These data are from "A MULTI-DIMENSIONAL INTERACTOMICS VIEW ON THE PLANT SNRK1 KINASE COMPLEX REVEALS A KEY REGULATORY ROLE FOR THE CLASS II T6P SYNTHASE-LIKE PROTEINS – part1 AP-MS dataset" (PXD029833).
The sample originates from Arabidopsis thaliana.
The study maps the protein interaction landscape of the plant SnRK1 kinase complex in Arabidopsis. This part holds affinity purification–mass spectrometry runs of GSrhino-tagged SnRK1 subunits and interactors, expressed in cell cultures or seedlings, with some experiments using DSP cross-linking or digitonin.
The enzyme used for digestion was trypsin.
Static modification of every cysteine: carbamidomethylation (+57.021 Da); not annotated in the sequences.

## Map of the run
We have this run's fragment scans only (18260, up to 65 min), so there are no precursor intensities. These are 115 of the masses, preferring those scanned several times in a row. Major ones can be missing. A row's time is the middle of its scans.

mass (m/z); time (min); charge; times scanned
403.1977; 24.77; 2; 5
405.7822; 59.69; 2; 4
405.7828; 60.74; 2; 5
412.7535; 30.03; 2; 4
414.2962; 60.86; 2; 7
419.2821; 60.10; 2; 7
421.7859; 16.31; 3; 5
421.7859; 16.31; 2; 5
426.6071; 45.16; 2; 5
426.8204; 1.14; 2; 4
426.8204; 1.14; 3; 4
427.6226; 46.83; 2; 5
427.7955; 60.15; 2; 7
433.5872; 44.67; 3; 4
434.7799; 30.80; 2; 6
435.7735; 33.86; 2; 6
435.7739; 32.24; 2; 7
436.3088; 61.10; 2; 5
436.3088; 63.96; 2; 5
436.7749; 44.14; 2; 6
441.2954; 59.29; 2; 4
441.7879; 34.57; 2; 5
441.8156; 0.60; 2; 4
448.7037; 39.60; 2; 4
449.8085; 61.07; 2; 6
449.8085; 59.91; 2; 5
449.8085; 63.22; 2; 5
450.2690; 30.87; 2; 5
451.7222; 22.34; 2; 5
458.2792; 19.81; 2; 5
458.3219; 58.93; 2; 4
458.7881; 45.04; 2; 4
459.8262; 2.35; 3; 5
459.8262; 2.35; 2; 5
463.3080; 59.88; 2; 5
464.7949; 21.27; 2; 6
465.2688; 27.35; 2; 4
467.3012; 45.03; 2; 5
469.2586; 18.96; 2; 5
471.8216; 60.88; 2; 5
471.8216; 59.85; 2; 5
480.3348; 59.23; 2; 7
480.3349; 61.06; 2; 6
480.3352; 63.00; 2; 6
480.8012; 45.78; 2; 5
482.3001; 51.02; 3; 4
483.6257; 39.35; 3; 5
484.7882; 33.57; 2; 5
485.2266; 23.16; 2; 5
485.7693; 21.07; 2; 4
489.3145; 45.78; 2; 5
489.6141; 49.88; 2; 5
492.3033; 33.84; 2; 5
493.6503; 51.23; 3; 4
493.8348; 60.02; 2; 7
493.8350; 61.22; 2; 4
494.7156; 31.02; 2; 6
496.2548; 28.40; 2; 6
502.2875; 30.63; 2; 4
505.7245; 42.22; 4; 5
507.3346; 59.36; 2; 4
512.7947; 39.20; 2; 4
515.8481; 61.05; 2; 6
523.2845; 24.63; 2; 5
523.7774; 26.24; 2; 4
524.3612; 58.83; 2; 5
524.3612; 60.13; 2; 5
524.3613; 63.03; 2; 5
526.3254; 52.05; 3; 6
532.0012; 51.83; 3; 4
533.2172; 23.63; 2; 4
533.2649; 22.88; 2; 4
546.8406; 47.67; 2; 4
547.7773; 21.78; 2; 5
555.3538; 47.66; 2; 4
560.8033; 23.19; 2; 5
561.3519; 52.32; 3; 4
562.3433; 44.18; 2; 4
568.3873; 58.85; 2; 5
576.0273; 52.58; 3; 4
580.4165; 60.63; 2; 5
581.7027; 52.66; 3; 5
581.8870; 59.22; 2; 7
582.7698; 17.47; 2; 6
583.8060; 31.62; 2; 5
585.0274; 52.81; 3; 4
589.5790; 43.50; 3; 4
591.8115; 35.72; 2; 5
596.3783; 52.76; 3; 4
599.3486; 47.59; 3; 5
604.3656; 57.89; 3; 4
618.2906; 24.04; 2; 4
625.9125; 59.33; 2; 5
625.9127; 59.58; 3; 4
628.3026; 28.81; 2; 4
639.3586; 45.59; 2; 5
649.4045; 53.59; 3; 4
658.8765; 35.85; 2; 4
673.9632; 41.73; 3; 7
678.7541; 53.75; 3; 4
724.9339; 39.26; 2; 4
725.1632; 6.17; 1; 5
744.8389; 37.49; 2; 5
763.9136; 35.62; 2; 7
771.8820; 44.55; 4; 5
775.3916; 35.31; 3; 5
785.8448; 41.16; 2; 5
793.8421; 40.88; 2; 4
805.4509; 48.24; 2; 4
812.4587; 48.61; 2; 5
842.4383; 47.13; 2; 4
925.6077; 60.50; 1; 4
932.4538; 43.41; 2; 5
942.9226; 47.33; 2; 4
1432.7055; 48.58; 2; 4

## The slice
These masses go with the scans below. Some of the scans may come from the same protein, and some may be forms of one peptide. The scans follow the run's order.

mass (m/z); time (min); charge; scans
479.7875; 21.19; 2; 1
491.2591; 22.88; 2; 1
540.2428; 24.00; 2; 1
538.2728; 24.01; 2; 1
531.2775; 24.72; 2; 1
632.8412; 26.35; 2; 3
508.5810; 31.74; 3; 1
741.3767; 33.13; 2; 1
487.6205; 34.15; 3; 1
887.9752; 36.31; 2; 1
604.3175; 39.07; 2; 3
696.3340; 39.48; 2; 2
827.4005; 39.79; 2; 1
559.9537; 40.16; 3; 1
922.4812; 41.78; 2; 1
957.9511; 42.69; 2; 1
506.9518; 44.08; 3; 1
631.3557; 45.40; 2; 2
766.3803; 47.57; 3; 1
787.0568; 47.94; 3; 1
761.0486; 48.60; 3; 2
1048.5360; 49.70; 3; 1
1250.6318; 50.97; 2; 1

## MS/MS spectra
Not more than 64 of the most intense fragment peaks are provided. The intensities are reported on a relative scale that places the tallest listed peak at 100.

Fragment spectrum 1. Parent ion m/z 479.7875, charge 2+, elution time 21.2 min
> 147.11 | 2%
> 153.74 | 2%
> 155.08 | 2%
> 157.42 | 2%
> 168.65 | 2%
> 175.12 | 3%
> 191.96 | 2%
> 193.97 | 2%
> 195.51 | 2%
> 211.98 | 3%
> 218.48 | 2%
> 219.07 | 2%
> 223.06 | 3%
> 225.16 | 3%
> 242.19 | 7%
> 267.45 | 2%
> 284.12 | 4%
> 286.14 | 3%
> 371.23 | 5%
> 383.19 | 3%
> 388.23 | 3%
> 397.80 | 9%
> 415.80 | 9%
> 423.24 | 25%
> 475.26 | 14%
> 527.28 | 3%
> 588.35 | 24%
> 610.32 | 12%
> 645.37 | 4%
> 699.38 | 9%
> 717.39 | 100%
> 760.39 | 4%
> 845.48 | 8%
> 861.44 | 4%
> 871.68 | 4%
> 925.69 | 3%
Interpreted peaks: y1 +R (175.12); y3 +NV (388.23); y4 +S (475.26); y5 +L (588.35); y6 +E (717.39); y7 +K (845.48); y7++ (423.24); b2 +LK (242.19); b3 +E (371.23); y6-H2O (699.38); b2-NH3 (225.16)
Interpretation: LKELSNVR
Chance of being right: 0.99

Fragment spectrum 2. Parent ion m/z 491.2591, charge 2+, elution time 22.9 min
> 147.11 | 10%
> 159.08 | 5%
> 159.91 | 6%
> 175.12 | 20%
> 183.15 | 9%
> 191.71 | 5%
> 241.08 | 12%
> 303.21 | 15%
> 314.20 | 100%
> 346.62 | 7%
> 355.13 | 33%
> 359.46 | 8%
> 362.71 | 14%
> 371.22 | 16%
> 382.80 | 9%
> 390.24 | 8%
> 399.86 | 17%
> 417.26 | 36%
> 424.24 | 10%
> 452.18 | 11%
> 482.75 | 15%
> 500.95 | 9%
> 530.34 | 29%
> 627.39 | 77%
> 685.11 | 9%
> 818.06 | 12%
Interpreted peaks: y1 +R (175.12); y2 +K (303.21); y3 +N (417.26); y4 +L (530.34); y5 +P (627.39); y5++ (314.20); y6++ +N (371.22); b2 +(-17.03)-QE (241.08); b3 +N (355.13); b4 +P (452.18); y6-NH3++ (362.71); precursor-NH3++ (482.75)
Interpretation: (-17.03)-QENPLNKR
Chance of being right: 0.99

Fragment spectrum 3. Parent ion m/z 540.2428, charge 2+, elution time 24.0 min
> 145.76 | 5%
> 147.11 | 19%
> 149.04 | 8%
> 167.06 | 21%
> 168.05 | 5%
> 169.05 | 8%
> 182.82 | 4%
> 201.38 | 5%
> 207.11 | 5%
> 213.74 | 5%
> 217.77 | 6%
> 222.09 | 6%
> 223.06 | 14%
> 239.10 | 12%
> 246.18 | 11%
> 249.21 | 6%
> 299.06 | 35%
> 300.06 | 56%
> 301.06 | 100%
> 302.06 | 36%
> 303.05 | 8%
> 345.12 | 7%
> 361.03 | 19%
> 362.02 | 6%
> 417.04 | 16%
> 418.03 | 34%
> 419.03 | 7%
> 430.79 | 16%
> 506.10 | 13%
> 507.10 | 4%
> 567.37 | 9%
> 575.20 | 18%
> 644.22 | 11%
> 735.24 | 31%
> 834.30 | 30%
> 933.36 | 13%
Interpreted peaks: no ion series assigned
Interpretation: no reliable match

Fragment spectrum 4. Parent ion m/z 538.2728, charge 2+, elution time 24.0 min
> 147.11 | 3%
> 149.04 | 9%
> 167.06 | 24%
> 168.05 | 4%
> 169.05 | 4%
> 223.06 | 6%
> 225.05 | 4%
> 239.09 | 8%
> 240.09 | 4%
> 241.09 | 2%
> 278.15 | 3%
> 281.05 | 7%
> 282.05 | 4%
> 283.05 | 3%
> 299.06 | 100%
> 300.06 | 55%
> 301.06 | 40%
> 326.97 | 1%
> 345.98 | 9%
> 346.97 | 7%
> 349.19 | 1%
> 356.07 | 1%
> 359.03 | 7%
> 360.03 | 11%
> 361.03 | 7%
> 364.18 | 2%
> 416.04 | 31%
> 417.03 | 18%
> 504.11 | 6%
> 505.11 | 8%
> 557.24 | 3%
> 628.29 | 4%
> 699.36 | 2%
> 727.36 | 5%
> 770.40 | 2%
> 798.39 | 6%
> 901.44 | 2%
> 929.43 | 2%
Interpreted peaks: y1 +K (147.11); y2 +M (278.15); y3 +A (349.19); b5 (557.24); b6 +A (628.29); b7 +V (727.36); b7++ (364.18); b8 +A (798.39); b9 +M (929.43); y9-H2O (901.44); a7 (699.36); a8 (770.40)
Interpretation: RMGPDAVAMK
Chance of being right: 0.90

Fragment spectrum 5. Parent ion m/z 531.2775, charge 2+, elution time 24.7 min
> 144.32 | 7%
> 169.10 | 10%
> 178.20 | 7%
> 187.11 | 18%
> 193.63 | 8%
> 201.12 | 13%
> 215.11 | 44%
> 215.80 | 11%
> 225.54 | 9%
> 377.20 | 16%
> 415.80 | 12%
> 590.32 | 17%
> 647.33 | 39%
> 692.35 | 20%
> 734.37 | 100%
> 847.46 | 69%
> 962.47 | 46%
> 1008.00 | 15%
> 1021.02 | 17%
Interpreted peaks: y3 +TEK (377.20); y5 +VN (590.32); y6 +G (647.33); y7 +S (734.37); y8 +I (847.46); y9 +D (962.47); b2 +VD (215.11); a2 (187.11); internal IS (201.12)
Interpretation: VDISGVNTEK
Chance of being right: 0.99

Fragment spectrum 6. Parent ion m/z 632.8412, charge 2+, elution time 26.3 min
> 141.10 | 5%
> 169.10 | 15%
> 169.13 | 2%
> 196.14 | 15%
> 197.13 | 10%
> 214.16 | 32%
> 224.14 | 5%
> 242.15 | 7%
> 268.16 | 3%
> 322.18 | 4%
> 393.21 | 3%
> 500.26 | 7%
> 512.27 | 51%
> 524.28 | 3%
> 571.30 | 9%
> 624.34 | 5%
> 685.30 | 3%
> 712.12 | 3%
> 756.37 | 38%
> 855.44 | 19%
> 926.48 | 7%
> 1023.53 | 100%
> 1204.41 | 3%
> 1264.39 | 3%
Interpreted peaks: y5 (500.26); y6 +A (571.30); y8 +GQ (756.37); y9 +V (855.44); y10 +A (926.48); y11 +P (1023.53); y11++ (512.27); b2 +QI (242.15); b2-H2O (224.14); b3-NH3 (322.18); b4-NH3 (393.21); a2 (214.16); internal PA-CO (141.10); internal PA (169.10); internal PAV (268.16); internal PAVGQA (524.28)
Interpretation: QIPAVGQAGGPNR
Chance of being right: 0.99

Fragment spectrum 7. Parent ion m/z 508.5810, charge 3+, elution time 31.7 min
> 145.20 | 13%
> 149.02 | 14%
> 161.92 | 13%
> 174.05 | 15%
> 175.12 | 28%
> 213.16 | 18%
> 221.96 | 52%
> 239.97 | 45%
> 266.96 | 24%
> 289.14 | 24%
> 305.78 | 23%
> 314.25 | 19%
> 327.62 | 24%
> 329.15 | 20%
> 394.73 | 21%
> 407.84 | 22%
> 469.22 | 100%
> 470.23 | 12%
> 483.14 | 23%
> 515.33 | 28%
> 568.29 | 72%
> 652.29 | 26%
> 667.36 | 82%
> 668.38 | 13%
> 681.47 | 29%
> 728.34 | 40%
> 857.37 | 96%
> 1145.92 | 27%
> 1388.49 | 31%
Interpreted peaks: y1 +R (175.12); y3 +YM (469.22); y4 +V (568.29); y5 +V (667.36); b3 +N(+0.98)GR (329.15); b8 (728.34); b9 +E (857.37); y2-NH3 (289.14)
Interpretation: N(+0.98)GRPSGSAEVVYMR
Chance of being right: 0.85
Next best: other 0.15

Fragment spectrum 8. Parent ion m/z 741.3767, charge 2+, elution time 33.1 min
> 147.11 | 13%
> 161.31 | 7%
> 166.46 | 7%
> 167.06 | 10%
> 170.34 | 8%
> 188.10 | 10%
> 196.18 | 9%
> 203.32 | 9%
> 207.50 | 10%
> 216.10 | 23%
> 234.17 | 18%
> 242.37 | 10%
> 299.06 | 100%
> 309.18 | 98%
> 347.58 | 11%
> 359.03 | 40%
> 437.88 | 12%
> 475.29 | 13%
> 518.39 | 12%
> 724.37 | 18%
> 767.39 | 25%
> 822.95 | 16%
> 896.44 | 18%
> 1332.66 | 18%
Interpreted peaks: y1 +K (147.11); y4 +QSL (475.29); y6 +YE (767.39); y7 +E (896.44); b2 +NT (216.10); a2 (188.10)
Interpretation: NTLEKEYEQSLK
Chance of being right: 0.90

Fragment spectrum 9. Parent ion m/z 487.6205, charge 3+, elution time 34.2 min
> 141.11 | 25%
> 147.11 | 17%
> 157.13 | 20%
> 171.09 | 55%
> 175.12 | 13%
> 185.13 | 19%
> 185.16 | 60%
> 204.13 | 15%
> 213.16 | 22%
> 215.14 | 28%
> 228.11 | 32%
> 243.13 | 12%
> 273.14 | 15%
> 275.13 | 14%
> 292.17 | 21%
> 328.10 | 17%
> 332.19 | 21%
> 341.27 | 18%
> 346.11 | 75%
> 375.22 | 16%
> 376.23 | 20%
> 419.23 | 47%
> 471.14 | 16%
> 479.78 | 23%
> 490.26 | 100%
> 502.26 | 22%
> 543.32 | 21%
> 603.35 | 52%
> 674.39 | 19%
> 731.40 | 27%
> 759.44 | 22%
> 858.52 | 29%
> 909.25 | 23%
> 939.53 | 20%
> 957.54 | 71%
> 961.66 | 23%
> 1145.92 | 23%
Interpreted peaks: y1 +K (147.11); y2 +G (204.13); y4 +GA (332.19); y5 +S (419.23); y6 +A (490.26); y7 +I (603.35); y11 (957.54); y12++ +K (543.32); y14++ +VY (674.39); b2 +LV (213.16); b3 +Y (376.23); b7 (759.44); b8 +V (858.52); y11-H2O (939.53); a2 (185.16); internal IA-CO (157.13); internal IA (185.13); internal YK (292.17)
Interpretation: LVYKPASVIASGAGK
Chance of being right: 0.99

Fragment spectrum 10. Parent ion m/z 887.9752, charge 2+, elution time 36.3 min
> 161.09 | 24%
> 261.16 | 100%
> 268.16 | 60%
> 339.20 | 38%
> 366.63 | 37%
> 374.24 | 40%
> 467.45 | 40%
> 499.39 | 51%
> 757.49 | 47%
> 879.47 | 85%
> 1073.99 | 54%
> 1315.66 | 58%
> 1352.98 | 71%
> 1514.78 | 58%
Interpreted peaks: y2 +NK (261.16); y3 +I (374.24); b3 +GPL (268.16); b4 +A (339.20); b15 (1514.78); precursor-NH3++ (879.47)
Interpretation: GPLAVNTRPSSSFSINK
Chance of being right: 0.90

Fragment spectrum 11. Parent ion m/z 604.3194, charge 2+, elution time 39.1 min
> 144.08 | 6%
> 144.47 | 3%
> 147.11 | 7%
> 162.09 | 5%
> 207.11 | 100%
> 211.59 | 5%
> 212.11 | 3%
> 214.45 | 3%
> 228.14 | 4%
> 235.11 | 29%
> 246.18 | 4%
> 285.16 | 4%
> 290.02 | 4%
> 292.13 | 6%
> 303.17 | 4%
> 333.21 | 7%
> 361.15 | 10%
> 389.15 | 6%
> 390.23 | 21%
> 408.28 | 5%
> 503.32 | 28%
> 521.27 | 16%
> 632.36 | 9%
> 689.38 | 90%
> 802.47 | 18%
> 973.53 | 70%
Interpreted peaks: y1 +K (147.11); y2 +V (246.18); y3 +S (333.21); y4 +G (390.23); y5 +I (503.32); y6 +E (632.36); y7 +G (689.38); y8 +L (802.47); y10 +GN (973.53); b2 +SF (235.11); b3 +G (292.13); b4-NH3 (389.15); a2 (207.11); internal NL (228.14); internal GNL (285.16)
Interpretation: SFGNLGEIGSVK
Chance of being right: 0.99

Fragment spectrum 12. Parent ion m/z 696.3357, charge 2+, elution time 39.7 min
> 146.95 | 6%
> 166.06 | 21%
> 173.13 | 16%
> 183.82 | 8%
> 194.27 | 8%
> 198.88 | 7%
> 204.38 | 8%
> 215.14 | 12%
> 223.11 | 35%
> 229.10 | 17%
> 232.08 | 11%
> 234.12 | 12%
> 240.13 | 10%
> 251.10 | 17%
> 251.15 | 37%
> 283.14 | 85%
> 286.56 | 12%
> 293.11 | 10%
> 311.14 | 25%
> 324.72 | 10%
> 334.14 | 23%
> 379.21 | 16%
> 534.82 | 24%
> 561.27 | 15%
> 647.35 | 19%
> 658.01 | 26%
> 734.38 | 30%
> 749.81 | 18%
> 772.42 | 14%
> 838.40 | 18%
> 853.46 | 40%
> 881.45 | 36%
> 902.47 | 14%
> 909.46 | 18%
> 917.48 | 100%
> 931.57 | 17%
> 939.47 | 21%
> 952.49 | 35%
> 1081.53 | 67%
Interpreted peaks: no ion series assigned
Interpretation: none found

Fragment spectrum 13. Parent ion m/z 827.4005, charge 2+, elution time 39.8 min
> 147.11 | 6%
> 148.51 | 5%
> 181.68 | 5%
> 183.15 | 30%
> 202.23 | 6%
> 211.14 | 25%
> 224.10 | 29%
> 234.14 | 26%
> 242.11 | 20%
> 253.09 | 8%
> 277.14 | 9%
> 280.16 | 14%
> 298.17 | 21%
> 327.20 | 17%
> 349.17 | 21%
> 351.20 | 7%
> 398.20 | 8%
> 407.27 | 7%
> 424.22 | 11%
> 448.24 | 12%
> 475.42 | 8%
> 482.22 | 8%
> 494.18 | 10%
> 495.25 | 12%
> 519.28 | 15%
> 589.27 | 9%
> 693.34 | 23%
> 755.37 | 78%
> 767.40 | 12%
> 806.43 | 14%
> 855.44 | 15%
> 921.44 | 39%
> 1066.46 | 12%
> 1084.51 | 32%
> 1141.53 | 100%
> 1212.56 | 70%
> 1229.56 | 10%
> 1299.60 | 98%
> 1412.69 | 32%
Interpreted peaks: y1 +K (147.11); y2 +S (234.14); y3 +D (349.17); y4 +V (448.24); y5 +A (519.28); y7 +SS (693.34); y8 +L (806.43); y9 +D (921.44); y10 +Y (1084.51); y11 +G (1141.53); y12 +A (1212.56); y13 +S (1299.60); y14 +L (1412.69); y15++ +P (755.37); b3 +GSP (242.11); y6-NH3 (589.27); b3-H2O (224.10); b5-H2O (424.22); b6-H2O (495.25); internal PL-CO (183.15); internal PL (211.14); internal SPL-H2O (280.16); internal SPL (298.17)
Interpretation: GSPLSAGYDLSSAVDSK
Chance of being right: 0.99

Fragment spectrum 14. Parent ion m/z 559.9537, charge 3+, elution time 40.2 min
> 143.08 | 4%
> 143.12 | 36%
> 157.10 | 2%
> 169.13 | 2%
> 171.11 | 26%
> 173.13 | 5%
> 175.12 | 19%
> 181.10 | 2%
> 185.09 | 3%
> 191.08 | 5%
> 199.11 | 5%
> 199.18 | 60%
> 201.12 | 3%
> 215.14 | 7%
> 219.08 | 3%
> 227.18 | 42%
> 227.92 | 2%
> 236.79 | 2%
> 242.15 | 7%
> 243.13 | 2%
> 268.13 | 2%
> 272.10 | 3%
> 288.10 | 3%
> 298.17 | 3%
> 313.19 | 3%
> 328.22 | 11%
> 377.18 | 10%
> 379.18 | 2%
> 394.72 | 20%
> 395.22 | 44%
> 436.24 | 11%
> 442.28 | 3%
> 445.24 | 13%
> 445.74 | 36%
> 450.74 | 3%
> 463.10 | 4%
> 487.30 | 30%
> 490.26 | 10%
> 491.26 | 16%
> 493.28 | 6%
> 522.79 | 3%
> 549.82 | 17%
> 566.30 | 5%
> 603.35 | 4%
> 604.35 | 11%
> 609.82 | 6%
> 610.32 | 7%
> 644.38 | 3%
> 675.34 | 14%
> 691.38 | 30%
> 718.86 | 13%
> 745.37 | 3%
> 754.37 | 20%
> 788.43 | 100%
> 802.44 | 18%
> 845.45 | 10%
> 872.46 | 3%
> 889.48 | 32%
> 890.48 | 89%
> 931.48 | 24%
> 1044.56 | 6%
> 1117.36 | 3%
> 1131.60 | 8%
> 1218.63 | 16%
Interpreted peaks: y1 +R (175.12); y4 +PSK (487.30); y7 +DSL (802.44); y8 +E (931.48); y9 +L (1044.56); y9++ (522.79); y10 +S (1131.60); y10++ (566.30); y11 +S (1218.63); y11++ (609.82); y12++ +M (675.34); y13++ +S (718.86); y14++ +A (754.37); b2 +GL (171.11); b3 +A (242.15); y14-H2O++ (745.37); a2 (143.12); internal SLP (298.17); internal PSK (313.19); y11++ isotope (610.32)
Interpretation: GLASMSSLEDSLPSKR
Chance of being right: 0.99

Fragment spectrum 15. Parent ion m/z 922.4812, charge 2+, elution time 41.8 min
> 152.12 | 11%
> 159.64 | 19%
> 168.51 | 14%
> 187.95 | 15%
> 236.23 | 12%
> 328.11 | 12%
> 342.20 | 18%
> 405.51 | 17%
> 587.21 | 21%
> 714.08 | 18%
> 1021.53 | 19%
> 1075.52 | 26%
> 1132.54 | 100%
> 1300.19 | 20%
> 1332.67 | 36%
Interpreted peaks: y9 (1075.52); y10 +G (1132.54); y12 +SI (1332.67); b3 +EVI (342.20)
Interpretation: EVIAVSIGPSQCVDTLR
Chance of being right: 0.90

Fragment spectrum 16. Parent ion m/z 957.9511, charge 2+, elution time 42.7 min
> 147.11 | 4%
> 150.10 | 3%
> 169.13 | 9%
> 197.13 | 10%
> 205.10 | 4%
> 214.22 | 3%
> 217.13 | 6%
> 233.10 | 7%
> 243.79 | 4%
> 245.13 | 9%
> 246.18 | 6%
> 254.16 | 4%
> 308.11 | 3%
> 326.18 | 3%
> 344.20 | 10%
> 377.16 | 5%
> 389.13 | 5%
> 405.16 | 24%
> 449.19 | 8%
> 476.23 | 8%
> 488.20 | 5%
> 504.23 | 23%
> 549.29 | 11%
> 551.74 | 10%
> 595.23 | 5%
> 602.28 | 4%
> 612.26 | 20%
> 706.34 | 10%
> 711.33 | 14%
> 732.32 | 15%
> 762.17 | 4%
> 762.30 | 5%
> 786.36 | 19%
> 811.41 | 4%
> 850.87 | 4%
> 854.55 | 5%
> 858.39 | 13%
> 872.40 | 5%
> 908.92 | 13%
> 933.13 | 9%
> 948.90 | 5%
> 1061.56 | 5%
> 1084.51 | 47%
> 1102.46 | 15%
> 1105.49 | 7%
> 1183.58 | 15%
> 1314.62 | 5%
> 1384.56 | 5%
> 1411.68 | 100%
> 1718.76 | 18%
Interpreted peaks: y1 +K (147.11); y2 +V (246.18); y5 +SSE (549.29); y7 +VY (811.41); y10 +GSE (1084.51); y11 +V (1183.58); y12 +M (1314.62); y13 +P (1411.68); y13++ (706.34); y14++ +C (786.36); y15 +F (1718.76); b2 +VP (197.13); b3 +F (344.20); b4 +C (504.23); b6 +PM (732.32); y15-H2O++ (850.87); b3-H2O (326.18); a2 (169.13); a4 (476.23); internal PF-CO (217.13); internal PF (245.13); internal FC (308.11); internal CPM (389.13); internal PFC (405.16); internal CPMV (488.20)
Interpretation: VPFCPMVGSEVYSSEVK
Chance of being right: 0.99

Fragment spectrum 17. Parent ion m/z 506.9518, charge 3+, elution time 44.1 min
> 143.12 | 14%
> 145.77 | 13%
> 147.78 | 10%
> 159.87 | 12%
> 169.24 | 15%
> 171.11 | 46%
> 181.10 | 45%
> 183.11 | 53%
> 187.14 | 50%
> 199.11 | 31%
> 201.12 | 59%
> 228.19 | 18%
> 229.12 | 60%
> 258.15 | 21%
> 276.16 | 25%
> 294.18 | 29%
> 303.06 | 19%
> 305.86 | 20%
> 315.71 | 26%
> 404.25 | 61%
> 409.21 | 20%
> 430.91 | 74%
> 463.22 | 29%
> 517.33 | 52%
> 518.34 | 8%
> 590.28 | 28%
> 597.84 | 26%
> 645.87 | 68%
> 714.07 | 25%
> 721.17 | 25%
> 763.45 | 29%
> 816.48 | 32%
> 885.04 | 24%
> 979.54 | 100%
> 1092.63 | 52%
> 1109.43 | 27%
Interpreted peaks: y2 +EK (276.16); y3 +K (404.25); y4 +I (517.33); y5++ +L (315.71); y7 +DA (816.48); y8 +Y (979.54); y9 +I (1092.63); y11++ +PT (645.87); y11+++ (430.91); b2 +LD (229.12); y2-H2O (258.15); b4-H2O (409.21); a2 (201.12); internal PT-CO (171.11); internal PT-H2O (181.10); internal PT (199.11); internal IYDA (463.22); internal PTIYD (590.28)
Interpretation: LDPTIYDALIKEK
Chance of being right: 0.99

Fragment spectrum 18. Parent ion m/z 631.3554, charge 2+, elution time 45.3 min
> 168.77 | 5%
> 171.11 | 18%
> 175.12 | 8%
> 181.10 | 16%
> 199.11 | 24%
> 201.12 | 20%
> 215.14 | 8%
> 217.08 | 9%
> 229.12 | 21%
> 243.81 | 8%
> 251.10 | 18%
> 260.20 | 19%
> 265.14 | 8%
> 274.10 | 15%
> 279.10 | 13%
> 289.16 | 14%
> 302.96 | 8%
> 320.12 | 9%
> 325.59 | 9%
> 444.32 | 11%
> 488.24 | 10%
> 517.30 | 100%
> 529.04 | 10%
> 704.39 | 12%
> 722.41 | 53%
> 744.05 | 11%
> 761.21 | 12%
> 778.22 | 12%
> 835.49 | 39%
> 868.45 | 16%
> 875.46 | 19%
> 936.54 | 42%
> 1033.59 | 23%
Relative to scan 17, the neutral mass is about 257.14 Da lighter. Shared peaks include that scan's b2. Shifted by that mass, divided by the ion's charge: scan 17's y4 to 260.20 (y2 here), y8 to 722.41 (y6 here), y9 to 835.49 (y7 here), y11++ to 517.30 (y9++ here).
Interpreted peaks: y2 +IK (260.20); y4 +AL (444.32); y6 +YD (722.41); y7 +I (835.49); y8 +T (936.54); y9 +P (1033.59); y9++ (517.30); b2 +LD (229.12); y6-H2O (704.39); a2 (201.12); internal PT-CO (171.11); internal PT-H2O (181.10); internal PT (199.11); internal TI (215.14); internal YD-CO (251.10); internal YD (279.10)
Interpretation: LDPTIYDALIK
Chance of being right: 0.99

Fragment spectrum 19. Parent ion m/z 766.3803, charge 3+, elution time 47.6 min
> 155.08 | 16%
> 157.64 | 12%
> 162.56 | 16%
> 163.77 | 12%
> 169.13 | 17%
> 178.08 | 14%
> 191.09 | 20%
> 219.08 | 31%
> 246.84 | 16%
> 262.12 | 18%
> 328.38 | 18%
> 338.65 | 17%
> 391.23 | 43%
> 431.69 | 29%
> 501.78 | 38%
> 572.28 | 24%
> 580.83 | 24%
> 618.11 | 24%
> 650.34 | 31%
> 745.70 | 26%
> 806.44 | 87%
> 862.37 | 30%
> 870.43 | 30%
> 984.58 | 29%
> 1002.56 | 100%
Interpreted peaks: y3 +PFK (391.23); y6 +TSA (650.34); y8 +GV (806.44); y10 +PV (1002.56); y10++ (501.78); b2 +M(+15.99)A (219.08); b8 (862.37); a2 (191.09); internal FN (262.12)
Interpretation: M(+15.99)AGPFQDVAFNTPVGVTSAPFK
Chance of being right: 0.90

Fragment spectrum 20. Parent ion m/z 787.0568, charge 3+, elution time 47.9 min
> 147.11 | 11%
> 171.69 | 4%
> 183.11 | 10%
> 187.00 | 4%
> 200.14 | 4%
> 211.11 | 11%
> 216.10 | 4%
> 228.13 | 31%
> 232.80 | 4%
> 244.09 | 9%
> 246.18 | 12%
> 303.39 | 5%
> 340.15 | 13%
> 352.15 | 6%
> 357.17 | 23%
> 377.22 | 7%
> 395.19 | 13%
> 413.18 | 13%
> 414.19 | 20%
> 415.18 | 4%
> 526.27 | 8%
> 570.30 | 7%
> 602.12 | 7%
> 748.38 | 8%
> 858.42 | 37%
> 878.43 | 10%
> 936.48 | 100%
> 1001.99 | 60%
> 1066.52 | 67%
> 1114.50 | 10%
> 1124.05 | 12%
Interpreted peaks: y1 +K (147.11); y2 +V (246.18); y3 +M (377.22); y14++ (858.42); y16++ +GV (936.48); y17++ +M (1001.99); y18++ +E (1066.52); b2 +LN (228.13); b3 +E (357.17); b2-NH3 (211.11); b3-NH3 (340.15); a2 (200.14); internal NE-CO (216.10); internal NE (244.09)
Interpretation: LNEMGVNFLRPANYYAEMVK
Chance of being right: 0.90

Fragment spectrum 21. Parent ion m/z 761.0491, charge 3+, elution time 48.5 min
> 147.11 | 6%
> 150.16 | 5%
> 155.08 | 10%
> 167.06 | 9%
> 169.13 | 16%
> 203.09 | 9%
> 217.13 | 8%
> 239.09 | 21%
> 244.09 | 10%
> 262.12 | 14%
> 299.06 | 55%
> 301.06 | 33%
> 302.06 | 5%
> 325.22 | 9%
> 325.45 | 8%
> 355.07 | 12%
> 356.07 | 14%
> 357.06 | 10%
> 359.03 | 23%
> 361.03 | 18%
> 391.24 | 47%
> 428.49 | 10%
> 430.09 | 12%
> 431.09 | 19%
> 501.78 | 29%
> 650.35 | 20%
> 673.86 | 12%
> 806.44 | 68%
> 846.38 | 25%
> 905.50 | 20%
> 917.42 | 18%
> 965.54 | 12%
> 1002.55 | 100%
Compared with scan 19, the neutral mass is about 15.99 Da lighter. Shared peaks include scan 19's y3, y6, y8, y10 and y10++. Moved by the same mass: scan 19's b2 to 203.09, b8 to 846.38.
Interpreted peaks: y1 +K (147.11); y3 +PF (391.24); y6 +TSA (650.35); y8 +GV (806.44); y9 +V (905.50); y10 +P (1002.55); y10++ (501.78); b2 +MA (203.09); b8 (846.38); b9 +A (917.42); y13-H2O++ (673.86); internal GP (155.08); internal QD (244.09); internal FN (262.12)
Interpretation: MAGPFQDVAFNTPVGVTSAPFK
Chance of being right: 0.90

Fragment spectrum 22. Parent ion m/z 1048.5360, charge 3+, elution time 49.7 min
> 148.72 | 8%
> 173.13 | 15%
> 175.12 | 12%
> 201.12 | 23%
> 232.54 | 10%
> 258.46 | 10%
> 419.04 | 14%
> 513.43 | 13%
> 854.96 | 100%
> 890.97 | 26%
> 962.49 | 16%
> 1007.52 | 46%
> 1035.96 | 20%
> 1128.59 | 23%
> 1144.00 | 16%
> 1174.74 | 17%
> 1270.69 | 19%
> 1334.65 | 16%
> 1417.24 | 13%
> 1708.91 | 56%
Interpreted peaks: y1 +R (175.12); y10 (1270.69); y14 (1708.91); y14++ (854.96); y17++ +AYA (1007.52); y19++ +EL (1128.59); b2 +SL (201.12); a2 (173.13)
Interpretation: SLLGNQGSMELAYAPQNVVLNHLYIENR
Chance of being right: 0.60
Next best: other 0.40

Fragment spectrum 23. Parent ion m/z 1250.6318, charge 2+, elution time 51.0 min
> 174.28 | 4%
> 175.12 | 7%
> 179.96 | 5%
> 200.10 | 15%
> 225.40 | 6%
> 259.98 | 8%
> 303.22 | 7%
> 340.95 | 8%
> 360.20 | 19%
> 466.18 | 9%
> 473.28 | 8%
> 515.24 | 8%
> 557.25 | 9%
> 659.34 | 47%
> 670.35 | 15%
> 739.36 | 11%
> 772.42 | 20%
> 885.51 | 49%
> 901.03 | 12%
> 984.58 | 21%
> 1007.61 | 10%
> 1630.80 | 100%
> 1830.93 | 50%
Interpreted peaks: y1 +R (175.12); y3 +GQ (360.20); y4 +I (473.28); y6 +GE (659.34); y7 +L (772.42); y8 +L (885.51); y9 +V (984.58); y14 (1630.80); y16 +TV (1830.93); b2 +AQ (200.10); b5 +VEE (557.25); b6 +L (670.35)
Interpretation: AQVEELTVDEECLVLLGEIGQR
Chance of being right: 0.99

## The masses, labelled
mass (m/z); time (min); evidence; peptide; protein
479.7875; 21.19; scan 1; LKELSNVR; MORF8
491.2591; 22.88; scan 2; (-17.03)-QENPLNKR; O3L4
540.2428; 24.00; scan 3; unlabelled; -
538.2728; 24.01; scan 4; RMGPDAVAMK; hypothetical protein (A0A7G2E4G7)
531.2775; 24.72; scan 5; VDISGVNTEK; a variant or close relative of RPL6B
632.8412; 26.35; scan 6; QIPAVGQAGGPNR; CBE1
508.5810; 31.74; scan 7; N(+0.98)GRPSGSAEVVYMR; ALY3
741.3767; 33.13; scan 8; NTLEKEYEQSLK; hypothetical protein (A0A7G2E4G7)
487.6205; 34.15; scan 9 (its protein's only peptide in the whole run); LVYKPASVIASGAGK; KAKU4 (rests on one peptide)
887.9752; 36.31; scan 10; GPLAVNTRPSSSFSINK; ALY3
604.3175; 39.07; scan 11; SFGNLGEIGSVK; O3L4
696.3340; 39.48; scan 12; unlabelled; -
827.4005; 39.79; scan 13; GSPLSAGYDLSSAVDSK; Deoxyuridine 5'-triphosphate nucleotidohydrolase (A0A654FDH8)
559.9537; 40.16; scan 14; GLASMSSLEDSLPSKR; O3L4
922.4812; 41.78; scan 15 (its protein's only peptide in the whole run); EVIAVSIGPSQCVDTLR; ETFB (rests on one peptide)
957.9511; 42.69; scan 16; VPFCPMVGSEVYSSEVK; RIN1
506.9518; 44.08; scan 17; LDPTIYDALIKEK; RIN1
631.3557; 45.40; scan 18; LDPTIYDALIK; RIN1
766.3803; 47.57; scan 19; M(+15.99)AGPFQDVAFNTPVGVTSAPFK; Peptidyl-prolyl cis-trans isomerase (A0A178WE75)
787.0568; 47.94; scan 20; LNEMGVNFLRPANYYAEMVK; EBP2
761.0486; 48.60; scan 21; MAGPFQDVAFNTPVGVTSAPFK; Peptidyl-prolyl cis-trans isomerase (A0A178WE75)
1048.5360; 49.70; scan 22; SLLGNQGSMELAYAPQNVVLNHLYIENR (uncertain); KINB3, if the peptide is right
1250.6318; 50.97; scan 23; AQVEELTVDEECLVLLGEIGQR; RIN1

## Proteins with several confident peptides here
- Scans 2, 11 and 14: 3 peptides of Protein OXIDATIVE STRESS 3 LIKE 4 (O3L4, Q8L9W8). These scans cover residues 94-109, 121-132 and 137-144 of its 240 residues.
- Scans 4 and 8: 2 peptides of hypothetical protein (AT9943_LOCUS5020, A0A7G2E4G7). These scans cover residues 18-27 and 73-84 of its 906 residues.
- Scans 7 and 10: 2 peptides of THO complex subunit 4C (ALY3, Q94EH8). These scans cover residues 58-74 and 143-156 of its 295 residues.
- Scans 16, 17, 18 and 23: 4 peptides of RuvB-like protein 1 (RIN1, Q9FMR9). These scans cover residues 94-110, 175-187 and 381-402 of its 458 residues.